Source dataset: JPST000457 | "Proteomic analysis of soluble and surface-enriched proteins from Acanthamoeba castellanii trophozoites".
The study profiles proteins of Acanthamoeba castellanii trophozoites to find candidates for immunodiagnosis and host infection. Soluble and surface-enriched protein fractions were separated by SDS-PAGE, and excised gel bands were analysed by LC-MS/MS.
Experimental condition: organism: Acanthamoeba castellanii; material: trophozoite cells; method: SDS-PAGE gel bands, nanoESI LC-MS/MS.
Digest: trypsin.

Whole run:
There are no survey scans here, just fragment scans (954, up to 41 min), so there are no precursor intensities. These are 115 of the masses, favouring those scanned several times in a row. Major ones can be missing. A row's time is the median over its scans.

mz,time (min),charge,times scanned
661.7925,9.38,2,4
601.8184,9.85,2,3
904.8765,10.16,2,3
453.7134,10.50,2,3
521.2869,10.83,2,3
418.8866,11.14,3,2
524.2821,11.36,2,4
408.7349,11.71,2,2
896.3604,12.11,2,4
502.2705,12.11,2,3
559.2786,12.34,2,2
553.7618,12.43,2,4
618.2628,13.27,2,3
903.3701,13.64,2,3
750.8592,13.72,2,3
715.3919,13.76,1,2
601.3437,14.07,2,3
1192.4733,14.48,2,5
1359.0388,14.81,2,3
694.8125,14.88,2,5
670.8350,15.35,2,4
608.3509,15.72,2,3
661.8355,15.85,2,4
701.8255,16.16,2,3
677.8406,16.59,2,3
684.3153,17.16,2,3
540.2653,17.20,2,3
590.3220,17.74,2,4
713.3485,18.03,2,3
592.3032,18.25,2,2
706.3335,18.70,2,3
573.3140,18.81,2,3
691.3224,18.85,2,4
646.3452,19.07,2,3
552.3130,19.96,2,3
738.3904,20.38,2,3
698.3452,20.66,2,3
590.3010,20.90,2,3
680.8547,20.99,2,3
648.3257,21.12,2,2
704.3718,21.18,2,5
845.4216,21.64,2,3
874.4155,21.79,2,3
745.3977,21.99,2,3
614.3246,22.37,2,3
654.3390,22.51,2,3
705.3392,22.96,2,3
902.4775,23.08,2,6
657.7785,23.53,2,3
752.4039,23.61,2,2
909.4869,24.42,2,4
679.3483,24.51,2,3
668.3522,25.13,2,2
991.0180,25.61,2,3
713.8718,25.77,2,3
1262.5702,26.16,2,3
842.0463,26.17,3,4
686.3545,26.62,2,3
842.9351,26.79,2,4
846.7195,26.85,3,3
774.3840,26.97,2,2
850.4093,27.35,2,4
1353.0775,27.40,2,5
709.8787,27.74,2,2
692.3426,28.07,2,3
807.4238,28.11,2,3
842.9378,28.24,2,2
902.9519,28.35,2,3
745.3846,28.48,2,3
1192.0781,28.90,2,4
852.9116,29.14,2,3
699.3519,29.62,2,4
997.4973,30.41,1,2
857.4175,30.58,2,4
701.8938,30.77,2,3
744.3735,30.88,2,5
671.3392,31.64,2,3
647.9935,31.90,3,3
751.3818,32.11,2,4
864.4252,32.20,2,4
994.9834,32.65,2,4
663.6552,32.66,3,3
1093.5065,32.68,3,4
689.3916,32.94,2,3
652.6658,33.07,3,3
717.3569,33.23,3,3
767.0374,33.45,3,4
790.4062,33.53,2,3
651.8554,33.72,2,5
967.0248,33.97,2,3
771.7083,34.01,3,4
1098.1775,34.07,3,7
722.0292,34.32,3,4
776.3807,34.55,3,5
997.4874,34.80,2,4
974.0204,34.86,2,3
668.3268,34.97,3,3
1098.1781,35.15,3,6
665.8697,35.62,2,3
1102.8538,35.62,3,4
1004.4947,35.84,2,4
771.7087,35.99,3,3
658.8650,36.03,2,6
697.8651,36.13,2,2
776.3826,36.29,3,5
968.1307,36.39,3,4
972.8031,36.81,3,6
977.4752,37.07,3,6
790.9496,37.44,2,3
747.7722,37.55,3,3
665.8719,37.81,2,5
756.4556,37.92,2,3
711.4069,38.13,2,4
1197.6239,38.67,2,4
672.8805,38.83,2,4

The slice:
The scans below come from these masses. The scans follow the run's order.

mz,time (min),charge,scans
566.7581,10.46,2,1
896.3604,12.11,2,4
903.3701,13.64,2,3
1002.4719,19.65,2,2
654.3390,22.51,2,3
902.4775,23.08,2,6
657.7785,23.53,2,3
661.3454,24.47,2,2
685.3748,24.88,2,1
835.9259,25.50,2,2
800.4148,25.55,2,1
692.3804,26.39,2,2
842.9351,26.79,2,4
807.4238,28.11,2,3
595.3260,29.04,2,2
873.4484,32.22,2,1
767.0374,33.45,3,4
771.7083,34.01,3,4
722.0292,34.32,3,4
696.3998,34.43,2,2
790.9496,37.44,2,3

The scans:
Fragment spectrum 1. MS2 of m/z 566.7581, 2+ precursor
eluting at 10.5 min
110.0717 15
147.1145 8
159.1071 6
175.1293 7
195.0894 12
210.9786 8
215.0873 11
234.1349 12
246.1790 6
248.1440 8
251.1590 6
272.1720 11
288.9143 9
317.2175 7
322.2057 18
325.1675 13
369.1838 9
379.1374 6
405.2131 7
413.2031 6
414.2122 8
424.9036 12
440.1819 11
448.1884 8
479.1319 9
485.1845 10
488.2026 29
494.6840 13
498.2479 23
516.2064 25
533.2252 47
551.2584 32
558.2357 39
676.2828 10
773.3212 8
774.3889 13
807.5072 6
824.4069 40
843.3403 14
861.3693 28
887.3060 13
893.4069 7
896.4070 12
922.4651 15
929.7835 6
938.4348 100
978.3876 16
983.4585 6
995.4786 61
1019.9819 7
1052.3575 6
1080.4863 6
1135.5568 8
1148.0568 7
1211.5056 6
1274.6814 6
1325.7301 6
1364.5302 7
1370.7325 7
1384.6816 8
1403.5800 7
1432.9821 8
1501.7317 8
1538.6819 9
Fragment ions:
- y2 +PR, 272.1720
- y6 2+, 369.1838
- y7 +S, 824.4069
- y8 +N, 938.4348
- y9 +G, 995.4786
- y9 2+, 498.2479
- b2 +HG, 195.0894
- b5 +NSH, 533.2252
- b8 +QGE[+14.0157], 861.3693
- b4-NH3, 379.1374
- b5-NH3, 516.2064
- b8-H2O, 843.3403
- imm. H, 110.0717
Suggested sequence: HGNSHQGE[+14.0157]PR (85%)

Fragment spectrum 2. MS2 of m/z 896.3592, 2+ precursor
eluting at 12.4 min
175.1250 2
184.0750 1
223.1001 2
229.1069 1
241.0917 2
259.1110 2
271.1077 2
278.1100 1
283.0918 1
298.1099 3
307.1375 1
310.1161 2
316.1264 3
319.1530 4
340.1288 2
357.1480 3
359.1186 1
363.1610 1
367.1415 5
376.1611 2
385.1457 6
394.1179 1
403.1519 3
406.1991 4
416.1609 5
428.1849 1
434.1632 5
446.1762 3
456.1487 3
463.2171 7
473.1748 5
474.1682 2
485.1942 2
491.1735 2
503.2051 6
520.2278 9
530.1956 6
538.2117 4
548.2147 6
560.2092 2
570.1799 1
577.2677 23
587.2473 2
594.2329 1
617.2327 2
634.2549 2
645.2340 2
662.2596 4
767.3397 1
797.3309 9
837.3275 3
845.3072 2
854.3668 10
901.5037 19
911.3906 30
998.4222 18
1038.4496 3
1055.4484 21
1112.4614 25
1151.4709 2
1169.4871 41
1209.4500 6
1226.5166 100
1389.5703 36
Fragment ions:
- y4, 406.1991
- y5 +G, 463.2171
- y7 +GG, 577.2677
- y10 +GGY, 854.3668
- y11 +G, 911.3906
- y12 +S, 998.4222
- y13 +G, 1055.4484
- y14 +G, 1112.4614
- y15 +G, 1169.4871
- y16 +G, 1226.5166
- y17 +Y, 1389.5703
- b5, 316.1264
- b6 +S, 403.1519
- y10-NH3, 837.3275
- y15-H2O, 1151.4709
- b3-H2O, 184.0750
- b4-H2O, 241.0917
- b5-H2O, 298.1099
- b6-H2O, 385.1457
- b7-H2O, 548.2147
- b9-H2O, 662.2596
- internal YGG, 278.1100
Suggested sequence: GGSGGSYGGGGSGGGYGGGSGSR (99%)

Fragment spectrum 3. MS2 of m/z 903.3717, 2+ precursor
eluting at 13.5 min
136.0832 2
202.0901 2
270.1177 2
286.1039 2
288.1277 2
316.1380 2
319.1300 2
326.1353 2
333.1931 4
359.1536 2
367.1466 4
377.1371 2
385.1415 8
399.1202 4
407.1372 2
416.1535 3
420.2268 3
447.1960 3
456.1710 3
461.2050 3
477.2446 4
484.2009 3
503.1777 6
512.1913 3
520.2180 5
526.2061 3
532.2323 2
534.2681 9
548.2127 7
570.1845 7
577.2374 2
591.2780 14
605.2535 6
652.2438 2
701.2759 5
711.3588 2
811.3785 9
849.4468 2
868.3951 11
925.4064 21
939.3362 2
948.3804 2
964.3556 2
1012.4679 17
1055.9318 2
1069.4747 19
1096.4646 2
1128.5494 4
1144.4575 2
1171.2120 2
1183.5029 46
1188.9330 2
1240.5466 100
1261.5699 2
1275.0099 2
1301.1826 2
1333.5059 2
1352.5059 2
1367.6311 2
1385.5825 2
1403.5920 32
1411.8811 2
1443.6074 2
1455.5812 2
Compared with scan 2, this peptide measures about 14.03 Da heavier. Shifted by that mass: that scan's y4 to 420.2268, y5 to 477.2446, y7 to 591.2780, y10 to 868.3951, y11 to 925.4064.
Fragment ions:
- y3 +GSR[+14.0157], 333.1931
- y4 +S, 420.2268
- y5 +G, 477.2446
- y6 +G, 534.2681
- y7 +G, 591.2780
- y9 +GY, 811.3785
- y10 +G, 868.3951
- y11 +G, 925.4064
- y12 +S, 1012.4679
- y13 +G, 1069.4747
- y15 +GG, 1183.5029
- y16 +G, 1240.5466
- y17 +Y, 1403.5920
- y17-H2O, 1385.5825
- b6-H2O, 385.1415
- b7-H2O, 548.2127
- b20-H2O, 1455.5812
Suggested sequence: GGSGGSYGGGGSGGGYGGGSGSR[+14.0157] (85%)

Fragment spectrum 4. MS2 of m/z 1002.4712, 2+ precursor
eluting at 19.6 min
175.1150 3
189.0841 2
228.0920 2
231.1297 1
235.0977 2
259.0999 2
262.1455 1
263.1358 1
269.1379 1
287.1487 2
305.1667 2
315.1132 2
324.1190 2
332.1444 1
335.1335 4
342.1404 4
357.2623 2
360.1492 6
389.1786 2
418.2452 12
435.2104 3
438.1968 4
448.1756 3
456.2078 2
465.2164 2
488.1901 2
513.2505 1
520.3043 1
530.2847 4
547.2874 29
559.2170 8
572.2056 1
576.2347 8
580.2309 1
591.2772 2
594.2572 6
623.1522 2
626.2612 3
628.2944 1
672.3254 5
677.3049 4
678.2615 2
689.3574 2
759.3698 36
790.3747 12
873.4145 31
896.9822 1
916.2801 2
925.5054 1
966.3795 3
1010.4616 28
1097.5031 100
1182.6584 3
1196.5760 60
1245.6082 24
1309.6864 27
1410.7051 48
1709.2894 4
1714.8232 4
Fragment ions:
- y4, 418.2452
- y5 +E, 547.2874
- y7 +PD, 759.3698
- y8 +N, 873.4145
- y9 +H, 1010.4616
- y10 +S, 1097.5031
- y11 +V, 1196.5760
- y13 +TL, 1410.7051
- b4, 360.1492
- b6 +YA, 594.2572
- b12, 1245.6082
- b4-H2O, 342.1404
- b7-H2O, 677.3049
- b8-H2O, 790.3747
Suggested sequence: TSGNYATLVSHNPDEGVSR (99%)

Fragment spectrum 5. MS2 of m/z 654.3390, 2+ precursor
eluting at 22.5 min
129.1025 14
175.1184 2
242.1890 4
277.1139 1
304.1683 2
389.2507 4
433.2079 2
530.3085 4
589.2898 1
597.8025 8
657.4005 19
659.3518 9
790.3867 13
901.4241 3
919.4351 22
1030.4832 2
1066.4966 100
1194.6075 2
Fragment ions:
- y1 +R, 175.1184
- y4 +QNL, 530.3085
- y5 +E, 659.3518
- y6 +M, 790.3867
- y7 +E, 919.4351
- y8 +F, 1066.4966
- y9 +K, 1194.6075
- y9 2+, 597.8025
- b2 +IK, 242.1890
- b3 +F, 389.2507
- y7-H2O, 901.4241
- y9-NH3 2+, 589.2898
Suggested sequence: IKFEMEQNLR (99%)

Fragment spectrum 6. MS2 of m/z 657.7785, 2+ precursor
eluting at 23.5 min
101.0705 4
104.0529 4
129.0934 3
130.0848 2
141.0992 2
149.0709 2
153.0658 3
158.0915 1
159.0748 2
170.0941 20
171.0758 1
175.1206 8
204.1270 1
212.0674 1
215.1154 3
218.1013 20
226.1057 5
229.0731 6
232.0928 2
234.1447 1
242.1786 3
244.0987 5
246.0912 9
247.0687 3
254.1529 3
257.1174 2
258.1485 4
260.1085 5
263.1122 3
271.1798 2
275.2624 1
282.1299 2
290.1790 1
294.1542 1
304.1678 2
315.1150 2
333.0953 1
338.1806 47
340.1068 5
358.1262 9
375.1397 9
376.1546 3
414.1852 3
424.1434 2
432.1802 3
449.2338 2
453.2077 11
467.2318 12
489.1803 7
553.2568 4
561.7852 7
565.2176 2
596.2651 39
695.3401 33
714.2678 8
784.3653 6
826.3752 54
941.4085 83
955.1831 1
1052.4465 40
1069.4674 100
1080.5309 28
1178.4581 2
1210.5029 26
Fragment ions: none
Suggested sequence: no peptide assigned

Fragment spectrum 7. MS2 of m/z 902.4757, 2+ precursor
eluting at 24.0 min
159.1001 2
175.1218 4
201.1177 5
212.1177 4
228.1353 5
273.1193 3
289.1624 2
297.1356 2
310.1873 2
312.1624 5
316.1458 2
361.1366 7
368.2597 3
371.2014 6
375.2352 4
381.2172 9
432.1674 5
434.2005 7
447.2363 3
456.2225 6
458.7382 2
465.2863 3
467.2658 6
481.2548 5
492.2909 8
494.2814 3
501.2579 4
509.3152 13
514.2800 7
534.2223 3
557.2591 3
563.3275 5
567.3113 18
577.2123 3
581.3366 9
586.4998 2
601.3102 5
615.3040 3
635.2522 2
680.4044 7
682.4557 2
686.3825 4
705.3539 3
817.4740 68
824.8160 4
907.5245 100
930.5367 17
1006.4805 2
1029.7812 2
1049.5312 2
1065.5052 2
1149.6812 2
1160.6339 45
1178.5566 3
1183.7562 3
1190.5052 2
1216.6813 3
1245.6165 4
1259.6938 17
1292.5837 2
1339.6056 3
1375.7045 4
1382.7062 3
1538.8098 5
Fragment ions:
- y1 +R, 175.1218
- y7, 817.4740
- y8 +L, 930.5367
- y10 +TE, 1160.6339
- y11 +V, 1259.6938
- b4, 361.1366
Suggested sequence: SASDIAVTELPPTHPIR (85%)

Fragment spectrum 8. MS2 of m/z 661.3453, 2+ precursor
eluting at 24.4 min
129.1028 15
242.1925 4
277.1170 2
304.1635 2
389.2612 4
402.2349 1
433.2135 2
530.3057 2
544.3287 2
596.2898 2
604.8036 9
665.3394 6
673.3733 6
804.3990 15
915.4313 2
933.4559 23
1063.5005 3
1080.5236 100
Against scan 5, this peptide measures about 14.01 Da heavier. The peaks in common include scan 5's b2, b3 and y4. Shifted by that mass, divided by the ion's charge: that scan's y5 to 673.3733, y6 to 804.3990, y7 to 933.4559, y8 to 1080.5236, y9 2+ to 604.8036.
Fragment ions:
- y4, 530.3057
- y5 +E[+14.0157], 673.3733
- y6 +M, 804.3990
- y7 +E, 933.4559
- y8 +F, 1080.5236
- y9 2+ +K, 604.8036
- b2 +IK, 242.1925
- b3 +F, 389.2612
- y7-H2O, 915.4313
- y8-NH3, 1063.5005
- y9-NH3 2+, 596.2898
Suggested sequence: IKFEME[+14.0157]QNLR (80%); IKFEMEQNLR[+14.0157] (5%)
The fragments leave the site open.

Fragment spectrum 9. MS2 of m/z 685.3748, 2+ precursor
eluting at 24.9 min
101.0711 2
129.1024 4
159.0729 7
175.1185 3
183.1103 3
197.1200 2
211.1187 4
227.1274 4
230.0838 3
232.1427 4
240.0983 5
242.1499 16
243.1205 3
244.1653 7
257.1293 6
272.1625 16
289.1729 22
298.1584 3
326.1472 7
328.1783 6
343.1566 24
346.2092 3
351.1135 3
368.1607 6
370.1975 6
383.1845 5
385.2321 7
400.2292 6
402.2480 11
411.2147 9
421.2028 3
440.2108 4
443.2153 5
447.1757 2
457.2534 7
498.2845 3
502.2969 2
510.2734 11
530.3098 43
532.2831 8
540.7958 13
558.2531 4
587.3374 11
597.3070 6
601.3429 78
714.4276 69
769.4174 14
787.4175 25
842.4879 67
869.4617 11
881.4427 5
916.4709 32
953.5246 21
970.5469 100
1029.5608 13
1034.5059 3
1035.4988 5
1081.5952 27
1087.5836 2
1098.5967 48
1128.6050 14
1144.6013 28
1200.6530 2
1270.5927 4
Fragment ions:
- y1 +R, 175.1185
- y2 +G, 232.1427
- y4 +IG, 402.2480
- y6 +GA, 530.3098
- y7 +A, 601.3429
- y8 +I, 714.4276
- y9 +Q, 842.4879
- y10 +Q, 970.5469
- y11 +Q, 1098.5967
- b3 +SAL, 272.1625
- b7, 769.4174
- b11, 1081.5952
- y10-NH3, 953.5246
- b5-H2O, 510.2734
- a3, 244.1653
- internal LQ, 242.1499
- imm. Q, 101.0711
Suggested sequence: SALQQQIAGAIGGR (99%)

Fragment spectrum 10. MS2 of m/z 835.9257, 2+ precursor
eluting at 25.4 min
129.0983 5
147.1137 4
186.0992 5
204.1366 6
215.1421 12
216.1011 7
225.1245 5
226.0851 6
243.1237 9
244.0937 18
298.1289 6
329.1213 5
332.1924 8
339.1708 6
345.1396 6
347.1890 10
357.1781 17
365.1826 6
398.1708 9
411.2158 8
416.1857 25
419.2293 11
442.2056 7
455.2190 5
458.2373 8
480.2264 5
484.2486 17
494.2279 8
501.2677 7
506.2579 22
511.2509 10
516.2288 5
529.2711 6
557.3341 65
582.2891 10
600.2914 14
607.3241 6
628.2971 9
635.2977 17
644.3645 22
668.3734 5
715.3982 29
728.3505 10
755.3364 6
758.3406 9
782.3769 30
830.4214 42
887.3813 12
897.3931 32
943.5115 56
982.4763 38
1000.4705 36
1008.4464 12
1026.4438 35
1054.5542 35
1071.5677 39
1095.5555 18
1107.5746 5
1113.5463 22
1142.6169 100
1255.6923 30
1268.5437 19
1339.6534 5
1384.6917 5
Fragment ions:
- y1 +K, 147.1137
- y3 +AE, 347.1890
- y5 +PL, 557.3341
- y6 +S, 644.3645
- y7 +A, 715.3982
- y8 +D, 830.4214
- y9 +L, 943.5115
- y10 +Q, 1071.5677
- y11 +A, 1142.6169
- y12 +L, 1255.6923
- b4, 416.1857
- b5 +L, 529.2711
- b6 +A, 600.2914
- b7 +Q, 728.3505
- y10-NH3, 1054.5542
- b4-H2O, 398.1708
- b5-H2O, 511.2509
- b6-H2O, 582.2891
- a5, 501.2677
- internal NE-H2O, 226.0851
- internal NE, 244.0937
- internal TNE, 345.1396
- internal NEL, 357.1781
Suggested sequence: ATNELAQLDASPLAEK (99%)

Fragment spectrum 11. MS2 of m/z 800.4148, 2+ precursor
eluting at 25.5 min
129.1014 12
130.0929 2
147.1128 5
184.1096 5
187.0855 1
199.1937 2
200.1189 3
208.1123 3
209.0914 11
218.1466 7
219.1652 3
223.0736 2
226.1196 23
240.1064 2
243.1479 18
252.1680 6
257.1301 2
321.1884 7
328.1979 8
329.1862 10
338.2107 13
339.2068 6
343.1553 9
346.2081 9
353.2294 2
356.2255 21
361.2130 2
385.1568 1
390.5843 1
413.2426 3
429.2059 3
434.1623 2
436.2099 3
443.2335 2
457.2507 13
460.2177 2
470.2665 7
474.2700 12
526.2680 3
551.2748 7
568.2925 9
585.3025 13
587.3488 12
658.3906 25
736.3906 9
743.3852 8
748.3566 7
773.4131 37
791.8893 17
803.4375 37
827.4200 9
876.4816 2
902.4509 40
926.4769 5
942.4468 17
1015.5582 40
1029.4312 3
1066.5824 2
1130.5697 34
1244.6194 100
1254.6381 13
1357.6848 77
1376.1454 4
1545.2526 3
Fragment ions:
- y1 +K, 147.1128
- y2 +A, 218.1466
- y3 +Q, 346.2081
- y4 +Q, 474.2700
- y5 +L, 587.3488
- y6 +A, 658.3906
- y7 +D, 773.4131
- y8 +E, 902.4509
- y9 +L, 1015.5582
- y10 +D, 1130.5697
- y11 +N, 1244.6194
- y12 +L, 1357.6848
- y13 2+ +K, 743.3852
- b2 +NK, 243.1479
- b3 +L, 356.2255
- b4 +N, 470.2665
- b5 +D, 585.3025
- b7 +LE, 827.4200
- b8 +D, 942.4468
- b11 +ALQ, 1254.6381
- y1-H2O, 129.1014
- y3-H2O, 328.1979
- y3-NH3, 329.1862
- b2-NH3, 226.1196
- b3-NH3, 339.2068
Suggested sequence: NKLNDLEDALQQAK (99%)

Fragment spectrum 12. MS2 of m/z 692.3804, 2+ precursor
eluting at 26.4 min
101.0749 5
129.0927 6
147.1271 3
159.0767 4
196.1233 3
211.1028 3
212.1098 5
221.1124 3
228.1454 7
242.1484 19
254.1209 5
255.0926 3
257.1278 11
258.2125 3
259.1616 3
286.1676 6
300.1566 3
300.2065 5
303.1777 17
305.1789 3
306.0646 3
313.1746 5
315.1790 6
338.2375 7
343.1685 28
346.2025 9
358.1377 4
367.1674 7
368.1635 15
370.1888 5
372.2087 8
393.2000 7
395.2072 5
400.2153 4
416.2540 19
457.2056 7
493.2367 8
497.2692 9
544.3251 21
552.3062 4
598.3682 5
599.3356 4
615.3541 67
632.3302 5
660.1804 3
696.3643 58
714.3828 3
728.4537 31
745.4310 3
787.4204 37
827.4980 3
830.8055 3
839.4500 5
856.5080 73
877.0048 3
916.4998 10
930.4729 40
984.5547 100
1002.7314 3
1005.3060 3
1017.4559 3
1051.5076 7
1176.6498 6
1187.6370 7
Against scan 9, this peptide measures about 14.01 Da heavier. Shifted by that mass: scan 9's y4 to 416.2540, y6 to 544.3251, y7 to 615.3541, y8 to 728.4537, y9 to 856.5080.
Fragment ions:
- y3 +GGR[+14.0157], 303.1777
- y4 +I, 416.2540
- y6 +GA, 544.3251
- y7 +A, 615.3541
- y8 +I, 728.4537
- y9 +Q, 856.5080
- y10 +Q, 984.5547
- b2 +SA, 159.0767
- b4 +LQ, 400.2153
- y2-H2O, 228.1454
- internal LQ, 242.1484
Suggested sequence: SALQQQIAGAIGGR[+14.0157] (85%)

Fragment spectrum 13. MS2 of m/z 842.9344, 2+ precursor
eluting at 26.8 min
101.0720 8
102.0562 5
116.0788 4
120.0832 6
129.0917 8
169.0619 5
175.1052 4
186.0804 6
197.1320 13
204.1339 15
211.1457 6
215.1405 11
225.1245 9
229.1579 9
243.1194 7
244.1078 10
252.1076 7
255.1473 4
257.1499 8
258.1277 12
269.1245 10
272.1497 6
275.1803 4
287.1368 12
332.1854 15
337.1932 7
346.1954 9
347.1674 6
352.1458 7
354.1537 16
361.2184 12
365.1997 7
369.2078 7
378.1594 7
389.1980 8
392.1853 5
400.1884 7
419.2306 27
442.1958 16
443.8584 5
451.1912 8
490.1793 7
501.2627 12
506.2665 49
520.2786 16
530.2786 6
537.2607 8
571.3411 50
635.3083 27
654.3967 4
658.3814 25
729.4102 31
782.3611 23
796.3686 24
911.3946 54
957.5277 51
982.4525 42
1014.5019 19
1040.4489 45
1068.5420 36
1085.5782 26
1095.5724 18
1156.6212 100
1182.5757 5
Fragment ions: none
Suggested sequence: unassigned

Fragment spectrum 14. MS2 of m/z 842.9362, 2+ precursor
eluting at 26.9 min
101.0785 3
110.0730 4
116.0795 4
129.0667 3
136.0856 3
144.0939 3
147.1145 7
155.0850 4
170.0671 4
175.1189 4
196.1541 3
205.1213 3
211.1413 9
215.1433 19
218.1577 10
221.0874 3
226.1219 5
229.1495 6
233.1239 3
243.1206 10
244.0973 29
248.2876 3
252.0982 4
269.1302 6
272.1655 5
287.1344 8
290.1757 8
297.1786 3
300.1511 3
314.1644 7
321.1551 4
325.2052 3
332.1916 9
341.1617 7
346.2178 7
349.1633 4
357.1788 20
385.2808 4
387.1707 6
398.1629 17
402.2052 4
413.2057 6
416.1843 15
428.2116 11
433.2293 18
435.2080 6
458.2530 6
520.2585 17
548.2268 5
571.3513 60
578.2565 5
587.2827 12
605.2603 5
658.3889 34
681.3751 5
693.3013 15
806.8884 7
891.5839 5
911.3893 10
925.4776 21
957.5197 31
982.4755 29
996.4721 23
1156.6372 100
Against scan 10, this peptide measures about 14.02 Da heavier. The peaks in common include scan 10's b4 and y1. Moved by the same mass: scan 10's y5 to 571.3513, y6 to 658.3889, y9 to 957.5197, y11 to 1156.6372.
Fragment ions:
- y1 +K, 147.1145
- y2 +E[+14.0157], 290.1757
- y5 +PLA, 571.3513
- y6 +S, 658.3889
- y9 +LDA, 957.5197
- y11 +AQ, 1156.6372
- b3 +ATN, 287.1344
- b4 +E, 416.1843
- y2-H2O, 272.1655
- b2-H2O, 155.0850
- b3-H2O, 269.1302
- internal NEL, 357.1788
Suggested sequence: ATNELAQLDASPLAE[+14.0157]K (90%)

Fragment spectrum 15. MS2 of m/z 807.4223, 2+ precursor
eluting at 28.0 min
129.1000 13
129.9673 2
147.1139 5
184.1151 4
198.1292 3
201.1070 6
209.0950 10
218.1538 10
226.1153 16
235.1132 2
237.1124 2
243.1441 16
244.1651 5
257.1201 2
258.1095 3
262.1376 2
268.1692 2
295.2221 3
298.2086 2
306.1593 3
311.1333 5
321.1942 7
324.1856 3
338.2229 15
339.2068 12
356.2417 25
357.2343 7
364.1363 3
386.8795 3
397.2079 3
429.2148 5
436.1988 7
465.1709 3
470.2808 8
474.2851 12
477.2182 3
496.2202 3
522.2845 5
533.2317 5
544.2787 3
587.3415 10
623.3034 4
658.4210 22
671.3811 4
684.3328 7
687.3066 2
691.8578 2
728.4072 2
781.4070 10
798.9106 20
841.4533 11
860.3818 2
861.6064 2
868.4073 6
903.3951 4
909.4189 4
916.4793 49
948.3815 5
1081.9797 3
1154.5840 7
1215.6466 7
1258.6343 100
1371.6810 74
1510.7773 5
Against scan 11, the neutral mass is about 14.01 Da heavier. Recurring here: that scan's b2, y1, y2 and y5. Moved by the same mass: that scan's b7 to 841.4533, y8 to 916.4793, y11 to 1258.6343.
Fragment ions:
- y1 +K, 147.1139
- y2 +A, 218.1538
- y5 +LQQ, 587.3415
- y8 +E[+14.0157]DA, 916.4793
- y11 +NDL, 1258.6343
- b2 +NK, 243.1441
- b4 +LN, 470.2808
- b7 +DLE[+14.0157], 841.4533
- b2-NH3, 226.1153
- b3-H2O, 338.2229
- b3-NH3, 339.2068
- p-NH3 2+, 798.9106
Suggested sequence: NKLNDLE[+14.0157]DALQQAK (55%); NKLNDLEEALQQAK (30%)
The fragments do not clearly separate these candidates.

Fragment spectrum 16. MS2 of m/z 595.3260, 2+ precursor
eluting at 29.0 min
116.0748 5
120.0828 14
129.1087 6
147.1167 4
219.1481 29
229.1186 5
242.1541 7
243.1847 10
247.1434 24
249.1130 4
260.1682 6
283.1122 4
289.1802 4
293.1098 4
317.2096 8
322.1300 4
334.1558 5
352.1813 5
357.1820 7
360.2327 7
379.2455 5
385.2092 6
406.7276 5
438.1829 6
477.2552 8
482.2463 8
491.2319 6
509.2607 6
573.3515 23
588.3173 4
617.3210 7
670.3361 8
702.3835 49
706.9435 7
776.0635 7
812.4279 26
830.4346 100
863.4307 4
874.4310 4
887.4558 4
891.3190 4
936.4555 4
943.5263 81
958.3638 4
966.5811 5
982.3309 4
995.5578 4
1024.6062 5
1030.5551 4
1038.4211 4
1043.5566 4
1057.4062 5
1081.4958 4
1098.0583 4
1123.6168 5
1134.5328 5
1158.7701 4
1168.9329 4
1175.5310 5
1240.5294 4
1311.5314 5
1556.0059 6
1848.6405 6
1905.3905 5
Fragment ions:
- y6, 702.3835
- y7 +Q, 830.4346
- y8 +L, 943.5263
- b2 +VF, 247.1434
- b3 +L, 360.2327
- b5 +QE, 617.3210
- y7-H2O, 812.4279
- a2, 219.1481
- imm. F, 120.0828
Suggested sequence: VFLQELE[+14.0157]AAR (45%); VFLQE[+14.0157]LEAAR (25%); VFLQELEAAR[+14.0157] (15%)
The fragments leave the site open.

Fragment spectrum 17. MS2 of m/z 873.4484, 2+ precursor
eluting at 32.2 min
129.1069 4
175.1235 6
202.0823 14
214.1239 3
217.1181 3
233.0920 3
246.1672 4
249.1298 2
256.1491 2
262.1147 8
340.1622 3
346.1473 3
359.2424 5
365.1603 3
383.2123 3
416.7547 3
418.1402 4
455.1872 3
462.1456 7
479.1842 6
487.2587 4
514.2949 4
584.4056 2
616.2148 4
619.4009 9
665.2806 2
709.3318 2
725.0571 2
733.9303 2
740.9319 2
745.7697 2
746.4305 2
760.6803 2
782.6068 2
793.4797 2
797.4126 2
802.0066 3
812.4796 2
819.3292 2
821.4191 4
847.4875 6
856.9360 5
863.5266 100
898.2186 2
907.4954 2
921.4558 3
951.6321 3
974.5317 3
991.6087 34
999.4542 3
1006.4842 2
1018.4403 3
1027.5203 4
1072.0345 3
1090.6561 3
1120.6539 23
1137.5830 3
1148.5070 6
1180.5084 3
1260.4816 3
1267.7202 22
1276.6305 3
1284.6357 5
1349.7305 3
Fragment ions:
- y3 +LAR, 359.2424
- y5 +LF, 619.4009
- y7 +PF, 863.5266
- y8 +K, 991.6087
- y9 +E, 1120.6539
- y10 +F, 1267.7202
- b2 +SN, 202.0823
- b4 +YN, 479.1842
- y13-NH3 2+, 821.4191
Suggested sequence: SNYNFEKPFLFLAR (99%)

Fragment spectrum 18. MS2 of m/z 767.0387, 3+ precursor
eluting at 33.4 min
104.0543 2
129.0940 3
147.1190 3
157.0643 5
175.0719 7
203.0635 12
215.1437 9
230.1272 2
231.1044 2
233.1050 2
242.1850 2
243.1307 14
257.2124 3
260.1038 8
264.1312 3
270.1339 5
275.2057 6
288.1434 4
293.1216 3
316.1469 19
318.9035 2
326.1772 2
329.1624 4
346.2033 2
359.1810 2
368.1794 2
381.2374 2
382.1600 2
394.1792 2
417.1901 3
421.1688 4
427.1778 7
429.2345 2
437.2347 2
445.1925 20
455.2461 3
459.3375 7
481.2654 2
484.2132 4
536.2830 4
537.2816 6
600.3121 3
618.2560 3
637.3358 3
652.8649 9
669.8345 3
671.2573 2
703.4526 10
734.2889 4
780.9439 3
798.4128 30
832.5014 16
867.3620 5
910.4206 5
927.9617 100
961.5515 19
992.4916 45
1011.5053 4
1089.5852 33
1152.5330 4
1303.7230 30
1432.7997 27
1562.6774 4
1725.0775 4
Fragment ions:
- y2 +KK, 275.2057
- y4 +AL, 459.3375
- y6 +LM, 703.4526
- y7 +E, 832.5014
- y8 +E, 961.5515
- y8 2+, 481.2654
- y9 +Q, 1089.5852
- y11 +TL, 1303.7230
- y12 +E, 1432.7997
- y13 2+ +Y, 798.4128
- y15 2+ +MQ, 927.9617
- y16 2+ +E, 992.4916
- b2 +SD, 203.0635
- b3 +L, 316.1469
- b4 +E, 445.1925
- b7 +MQY, 867.3620
- b4-H2O, 427.1778
- a2, 175.0719
- internal LK, 242.1850
- internal MQ, 260.1038
- internal QYE, 421.1688
- imm. M, 104.0543
Suggested sequence: SDLEMQYETLQEELMALKK (99%)

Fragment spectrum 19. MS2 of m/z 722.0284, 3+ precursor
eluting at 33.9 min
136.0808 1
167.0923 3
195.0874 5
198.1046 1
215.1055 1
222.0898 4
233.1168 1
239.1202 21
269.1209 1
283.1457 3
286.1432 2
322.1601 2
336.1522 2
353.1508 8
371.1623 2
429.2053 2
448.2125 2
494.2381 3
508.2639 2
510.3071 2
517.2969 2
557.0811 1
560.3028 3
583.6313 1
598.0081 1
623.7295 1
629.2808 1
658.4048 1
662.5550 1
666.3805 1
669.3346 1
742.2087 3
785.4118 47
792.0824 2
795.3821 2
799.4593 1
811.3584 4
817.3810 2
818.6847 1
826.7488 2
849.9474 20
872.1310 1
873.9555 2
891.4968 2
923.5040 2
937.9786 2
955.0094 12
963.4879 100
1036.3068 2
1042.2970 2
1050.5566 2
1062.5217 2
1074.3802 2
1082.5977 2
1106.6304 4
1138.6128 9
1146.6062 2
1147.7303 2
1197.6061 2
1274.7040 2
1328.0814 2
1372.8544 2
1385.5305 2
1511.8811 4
Fragment ions:
- y8 2+, 517.2969
- y12 2+, 785.4118
- y13 2+ +E, 849.9474
- y15 2+ +NL, 963.4879
- b3 +THN, 353.1508
Suggested sequence: THNLEPYFESFINNLR[+14.0157]R (30%)

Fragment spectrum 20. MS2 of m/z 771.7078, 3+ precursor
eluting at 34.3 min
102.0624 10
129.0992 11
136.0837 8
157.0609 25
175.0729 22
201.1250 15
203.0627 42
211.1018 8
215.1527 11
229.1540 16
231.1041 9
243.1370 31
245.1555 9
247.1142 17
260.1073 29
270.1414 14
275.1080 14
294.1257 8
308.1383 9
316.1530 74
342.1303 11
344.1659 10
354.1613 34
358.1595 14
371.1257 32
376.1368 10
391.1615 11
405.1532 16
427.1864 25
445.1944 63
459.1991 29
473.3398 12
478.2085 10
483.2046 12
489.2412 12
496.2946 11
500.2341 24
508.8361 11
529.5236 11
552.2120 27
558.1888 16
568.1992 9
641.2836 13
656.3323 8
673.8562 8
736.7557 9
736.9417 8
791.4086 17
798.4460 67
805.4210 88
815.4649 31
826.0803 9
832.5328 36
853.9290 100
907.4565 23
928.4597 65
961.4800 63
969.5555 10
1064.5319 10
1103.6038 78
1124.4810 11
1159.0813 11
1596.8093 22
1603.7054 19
Fragment ions:
- y4, 473.3398
- y9, 1103.6038
- y13 2+, 805.4210
- b2 +SD, 203.0627
- b3 +L, 316.1530
- b4 +E, 445.1944
- b4-H2O, 427.1864
- a2, 175.0729
- internal DLE, 358.1595
- internal LQEE, 500.2341
Suggested sequence: SDLEMQYETLQEELMALK[+14.0157]K (25%); SDLEMQYETLQE[+14.0157]ELMALKK (5%)
The fragments leave the site open.

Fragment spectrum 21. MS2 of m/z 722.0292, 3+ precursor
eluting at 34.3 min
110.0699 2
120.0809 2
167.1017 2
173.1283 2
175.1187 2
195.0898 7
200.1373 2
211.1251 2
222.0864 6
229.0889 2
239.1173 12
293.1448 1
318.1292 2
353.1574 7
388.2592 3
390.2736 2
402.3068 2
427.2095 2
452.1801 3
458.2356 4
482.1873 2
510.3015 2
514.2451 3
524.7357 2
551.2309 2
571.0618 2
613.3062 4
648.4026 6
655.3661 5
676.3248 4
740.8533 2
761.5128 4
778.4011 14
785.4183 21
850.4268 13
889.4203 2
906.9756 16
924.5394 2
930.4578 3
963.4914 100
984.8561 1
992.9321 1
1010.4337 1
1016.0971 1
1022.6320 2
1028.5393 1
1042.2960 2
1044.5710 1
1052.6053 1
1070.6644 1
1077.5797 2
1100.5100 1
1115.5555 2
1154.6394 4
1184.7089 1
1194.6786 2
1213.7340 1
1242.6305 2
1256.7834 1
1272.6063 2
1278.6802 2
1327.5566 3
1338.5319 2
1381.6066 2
Fragment ions:
- y1 +R, 175.1187
- y12 2+, 778.4011
- y15 2+ +NLE[+14.0157], 963.4914
- b2 +TH, 239.1173
- b3 +N, 353.1574
- y5-NH3, 655.3661
- y10-NH3, 1278.6802
- imm. H, 110.0699
- imm. F, 120.0809
Suggested sequence: THNLE[+14.0157]PYFESFINNLRR (25%); THNLEPYFE[+14.0157]SFINNLRR (10%)
The fragments leave the site open.

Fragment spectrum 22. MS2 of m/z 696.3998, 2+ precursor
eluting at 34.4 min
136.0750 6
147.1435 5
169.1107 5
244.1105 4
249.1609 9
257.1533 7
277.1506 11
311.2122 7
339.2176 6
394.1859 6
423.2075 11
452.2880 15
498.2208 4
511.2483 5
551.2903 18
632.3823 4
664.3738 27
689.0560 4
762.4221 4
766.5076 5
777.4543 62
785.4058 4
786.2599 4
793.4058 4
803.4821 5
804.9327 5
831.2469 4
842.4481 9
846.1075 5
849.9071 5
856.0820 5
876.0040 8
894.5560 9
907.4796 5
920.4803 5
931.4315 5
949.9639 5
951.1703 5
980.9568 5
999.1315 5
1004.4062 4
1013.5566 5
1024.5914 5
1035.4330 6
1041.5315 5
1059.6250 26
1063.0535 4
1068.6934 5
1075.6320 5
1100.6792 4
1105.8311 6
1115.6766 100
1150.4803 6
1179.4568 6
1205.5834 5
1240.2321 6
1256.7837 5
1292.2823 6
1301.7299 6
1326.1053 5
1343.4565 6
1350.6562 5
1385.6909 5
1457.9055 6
Fragment ions:
- y4, 551.2903
- y5 +L, 664.3738
- y6 +L, 777.4543
- b2 +YL, 277.1506
- a2, 249.1609
- imm. Y, 136.0750
Suggested sequence: YLGPAILLQAYR[+14.0157] (35%)

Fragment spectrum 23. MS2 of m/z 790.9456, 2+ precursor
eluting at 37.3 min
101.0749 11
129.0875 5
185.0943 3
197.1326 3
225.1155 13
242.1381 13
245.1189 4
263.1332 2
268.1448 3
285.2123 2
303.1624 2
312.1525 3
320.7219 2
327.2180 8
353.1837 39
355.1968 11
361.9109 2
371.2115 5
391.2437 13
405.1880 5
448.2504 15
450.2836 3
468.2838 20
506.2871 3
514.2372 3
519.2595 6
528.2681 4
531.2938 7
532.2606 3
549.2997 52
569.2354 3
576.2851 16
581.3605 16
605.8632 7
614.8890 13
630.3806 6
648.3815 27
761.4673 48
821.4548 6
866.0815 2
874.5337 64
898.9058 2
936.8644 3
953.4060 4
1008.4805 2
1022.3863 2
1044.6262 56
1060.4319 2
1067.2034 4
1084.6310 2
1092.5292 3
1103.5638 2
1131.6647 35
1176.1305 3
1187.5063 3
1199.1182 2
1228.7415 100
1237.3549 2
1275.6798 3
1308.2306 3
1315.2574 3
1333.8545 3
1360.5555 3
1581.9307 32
Fragment ions:
- y4, 448.2504
- y5 +T, 549.2997
- y6 +V, 648.3815
- y7 +L, 761.4673
- y8 +L, 874.5337
- y10 +GL, 1044.6262
- y11 +S, 1131.6647
- y12 +P, 1228.7415
- b3 +[-17.0265]-QLQ, 353.1837
- y5-H2O, 531.2938
- y12-H2O 2+, 605.8632
- b5-H2O, 519.2595
- b6-H2O, 576.2851
- internal PSGL, 355.1968
- internal PSGLLL, 581.3605
Suggested sequence: [-17.0265]-QLQPSGLLLVTGPFK (95%)

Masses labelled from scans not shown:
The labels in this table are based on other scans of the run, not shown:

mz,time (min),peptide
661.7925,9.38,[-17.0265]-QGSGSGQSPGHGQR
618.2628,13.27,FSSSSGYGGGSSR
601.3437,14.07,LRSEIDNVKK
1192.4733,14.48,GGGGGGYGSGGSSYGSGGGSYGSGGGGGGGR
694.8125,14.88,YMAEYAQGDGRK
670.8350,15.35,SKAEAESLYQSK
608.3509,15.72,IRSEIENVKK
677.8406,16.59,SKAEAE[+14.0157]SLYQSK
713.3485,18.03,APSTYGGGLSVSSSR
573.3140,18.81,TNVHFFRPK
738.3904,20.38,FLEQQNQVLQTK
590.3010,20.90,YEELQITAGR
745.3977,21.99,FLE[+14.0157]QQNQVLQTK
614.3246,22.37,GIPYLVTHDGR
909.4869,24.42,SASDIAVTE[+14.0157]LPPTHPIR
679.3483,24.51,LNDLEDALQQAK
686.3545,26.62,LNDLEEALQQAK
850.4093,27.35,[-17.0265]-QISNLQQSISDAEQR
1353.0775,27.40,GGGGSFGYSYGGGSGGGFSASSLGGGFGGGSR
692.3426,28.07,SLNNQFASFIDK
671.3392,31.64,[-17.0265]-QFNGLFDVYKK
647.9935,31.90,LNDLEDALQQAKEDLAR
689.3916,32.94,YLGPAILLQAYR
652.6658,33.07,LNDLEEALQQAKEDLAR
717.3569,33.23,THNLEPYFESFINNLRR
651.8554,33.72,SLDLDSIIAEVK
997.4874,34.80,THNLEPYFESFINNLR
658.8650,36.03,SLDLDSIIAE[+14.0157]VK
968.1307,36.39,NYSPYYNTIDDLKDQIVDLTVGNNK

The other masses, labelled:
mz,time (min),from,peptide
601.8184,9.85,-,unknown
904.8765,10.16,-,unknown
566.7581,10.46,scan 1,HGNSHQGE[+14.0157]PR
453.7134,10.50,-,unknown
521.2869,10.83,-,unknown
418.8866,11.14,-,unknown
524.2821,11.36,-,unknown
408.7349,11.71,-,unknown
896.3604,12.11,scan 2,GGSGGSYGGGGSGGGYGGGSGSR
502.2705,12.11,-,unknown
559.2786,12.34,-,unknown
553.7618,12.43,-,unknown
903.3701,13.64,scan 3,GGSGGSYGGGGSGGGYGGGSGSR[+14.0157]
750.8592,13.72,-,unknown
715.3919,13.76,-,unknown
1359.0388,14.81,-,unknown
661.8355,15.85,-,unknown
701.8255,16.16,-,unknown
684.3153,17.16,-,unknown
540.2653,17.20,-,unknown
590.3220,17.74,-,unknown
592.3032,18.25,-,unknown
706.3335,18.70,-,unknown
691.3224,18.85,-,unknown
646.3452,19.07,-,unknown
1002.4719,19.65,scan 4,TSGNYATLVSHNPDEGVSR
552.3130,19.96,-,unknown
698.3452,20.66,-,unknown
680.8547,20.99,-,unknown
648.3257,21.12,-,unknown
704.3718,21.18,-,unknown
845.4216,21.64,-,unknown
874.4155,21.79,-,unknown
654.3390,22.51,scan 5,IKFEMEQNLR
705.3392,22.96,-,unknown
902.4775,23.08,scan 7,SASDIAVTELPPTHPIR
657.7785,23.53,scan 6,unknown
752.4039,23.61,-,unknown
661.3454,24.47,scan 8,IKFEME[+14.0157]QNLR (site uncertain)
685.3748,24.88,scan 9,SALQQQIAGAIGGR
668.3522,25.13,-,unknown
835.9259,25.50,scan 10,ATNELAQLDASPLAEK
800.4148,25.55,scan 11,NKLNDLEDALQQAK
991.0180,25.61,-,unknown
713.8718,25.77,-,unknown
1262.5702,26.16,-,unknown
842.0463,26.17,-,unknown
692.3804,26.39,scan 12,SALQQQIAGAIGGR[+14.0157]
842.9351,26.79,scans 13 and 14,ATNELAQLDASPLAE[+14.0157]K
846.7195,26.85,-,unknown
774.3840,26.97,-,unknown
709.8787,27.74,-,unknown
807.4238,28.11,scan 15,NKLNDLE[+14.0157]DALQQAK (uncertain)
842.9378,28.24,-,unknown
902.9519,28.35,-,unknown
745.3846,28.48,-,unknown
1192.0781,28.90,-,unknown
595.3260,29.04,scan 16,VFLQELE[+14.0157]AAR (site uncertain)
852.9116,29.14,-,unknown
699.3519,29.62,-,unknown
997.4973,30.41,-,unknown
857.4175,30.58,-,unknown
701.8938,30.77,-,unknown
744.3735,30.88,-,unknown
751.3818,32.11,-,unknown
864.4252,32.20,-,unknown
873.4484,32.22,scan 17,SNYNFEKPFLFLAR
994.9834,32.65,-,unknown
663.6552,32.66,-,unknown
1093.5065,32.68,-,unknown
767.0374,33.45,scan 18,SDLEMQYETLQEELMALKK
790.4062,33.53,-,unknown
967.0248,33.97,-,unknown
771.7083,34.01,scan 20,SDLEMQYETLQEELMALK[+14.0157]K (only a guess)
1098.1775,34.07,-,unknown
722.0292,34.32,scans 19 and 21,THNLEPYFESFINNLR[+14.0157]R (only a guess)
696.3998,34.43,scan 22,YLGPAILLQAYR[+14.0157] (only a guess)
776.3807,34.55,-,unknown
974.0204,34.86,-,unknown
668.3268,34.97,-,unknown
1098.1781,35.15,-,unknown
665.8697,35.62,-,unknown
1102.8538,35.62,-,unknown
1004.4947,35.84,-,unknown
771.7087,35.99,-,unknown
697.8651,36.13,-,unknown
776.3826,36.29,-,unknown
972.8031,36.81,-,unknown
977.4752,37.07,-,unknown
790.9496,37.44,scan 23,[-17.0265]-QLQPSGLLLVTGPFK
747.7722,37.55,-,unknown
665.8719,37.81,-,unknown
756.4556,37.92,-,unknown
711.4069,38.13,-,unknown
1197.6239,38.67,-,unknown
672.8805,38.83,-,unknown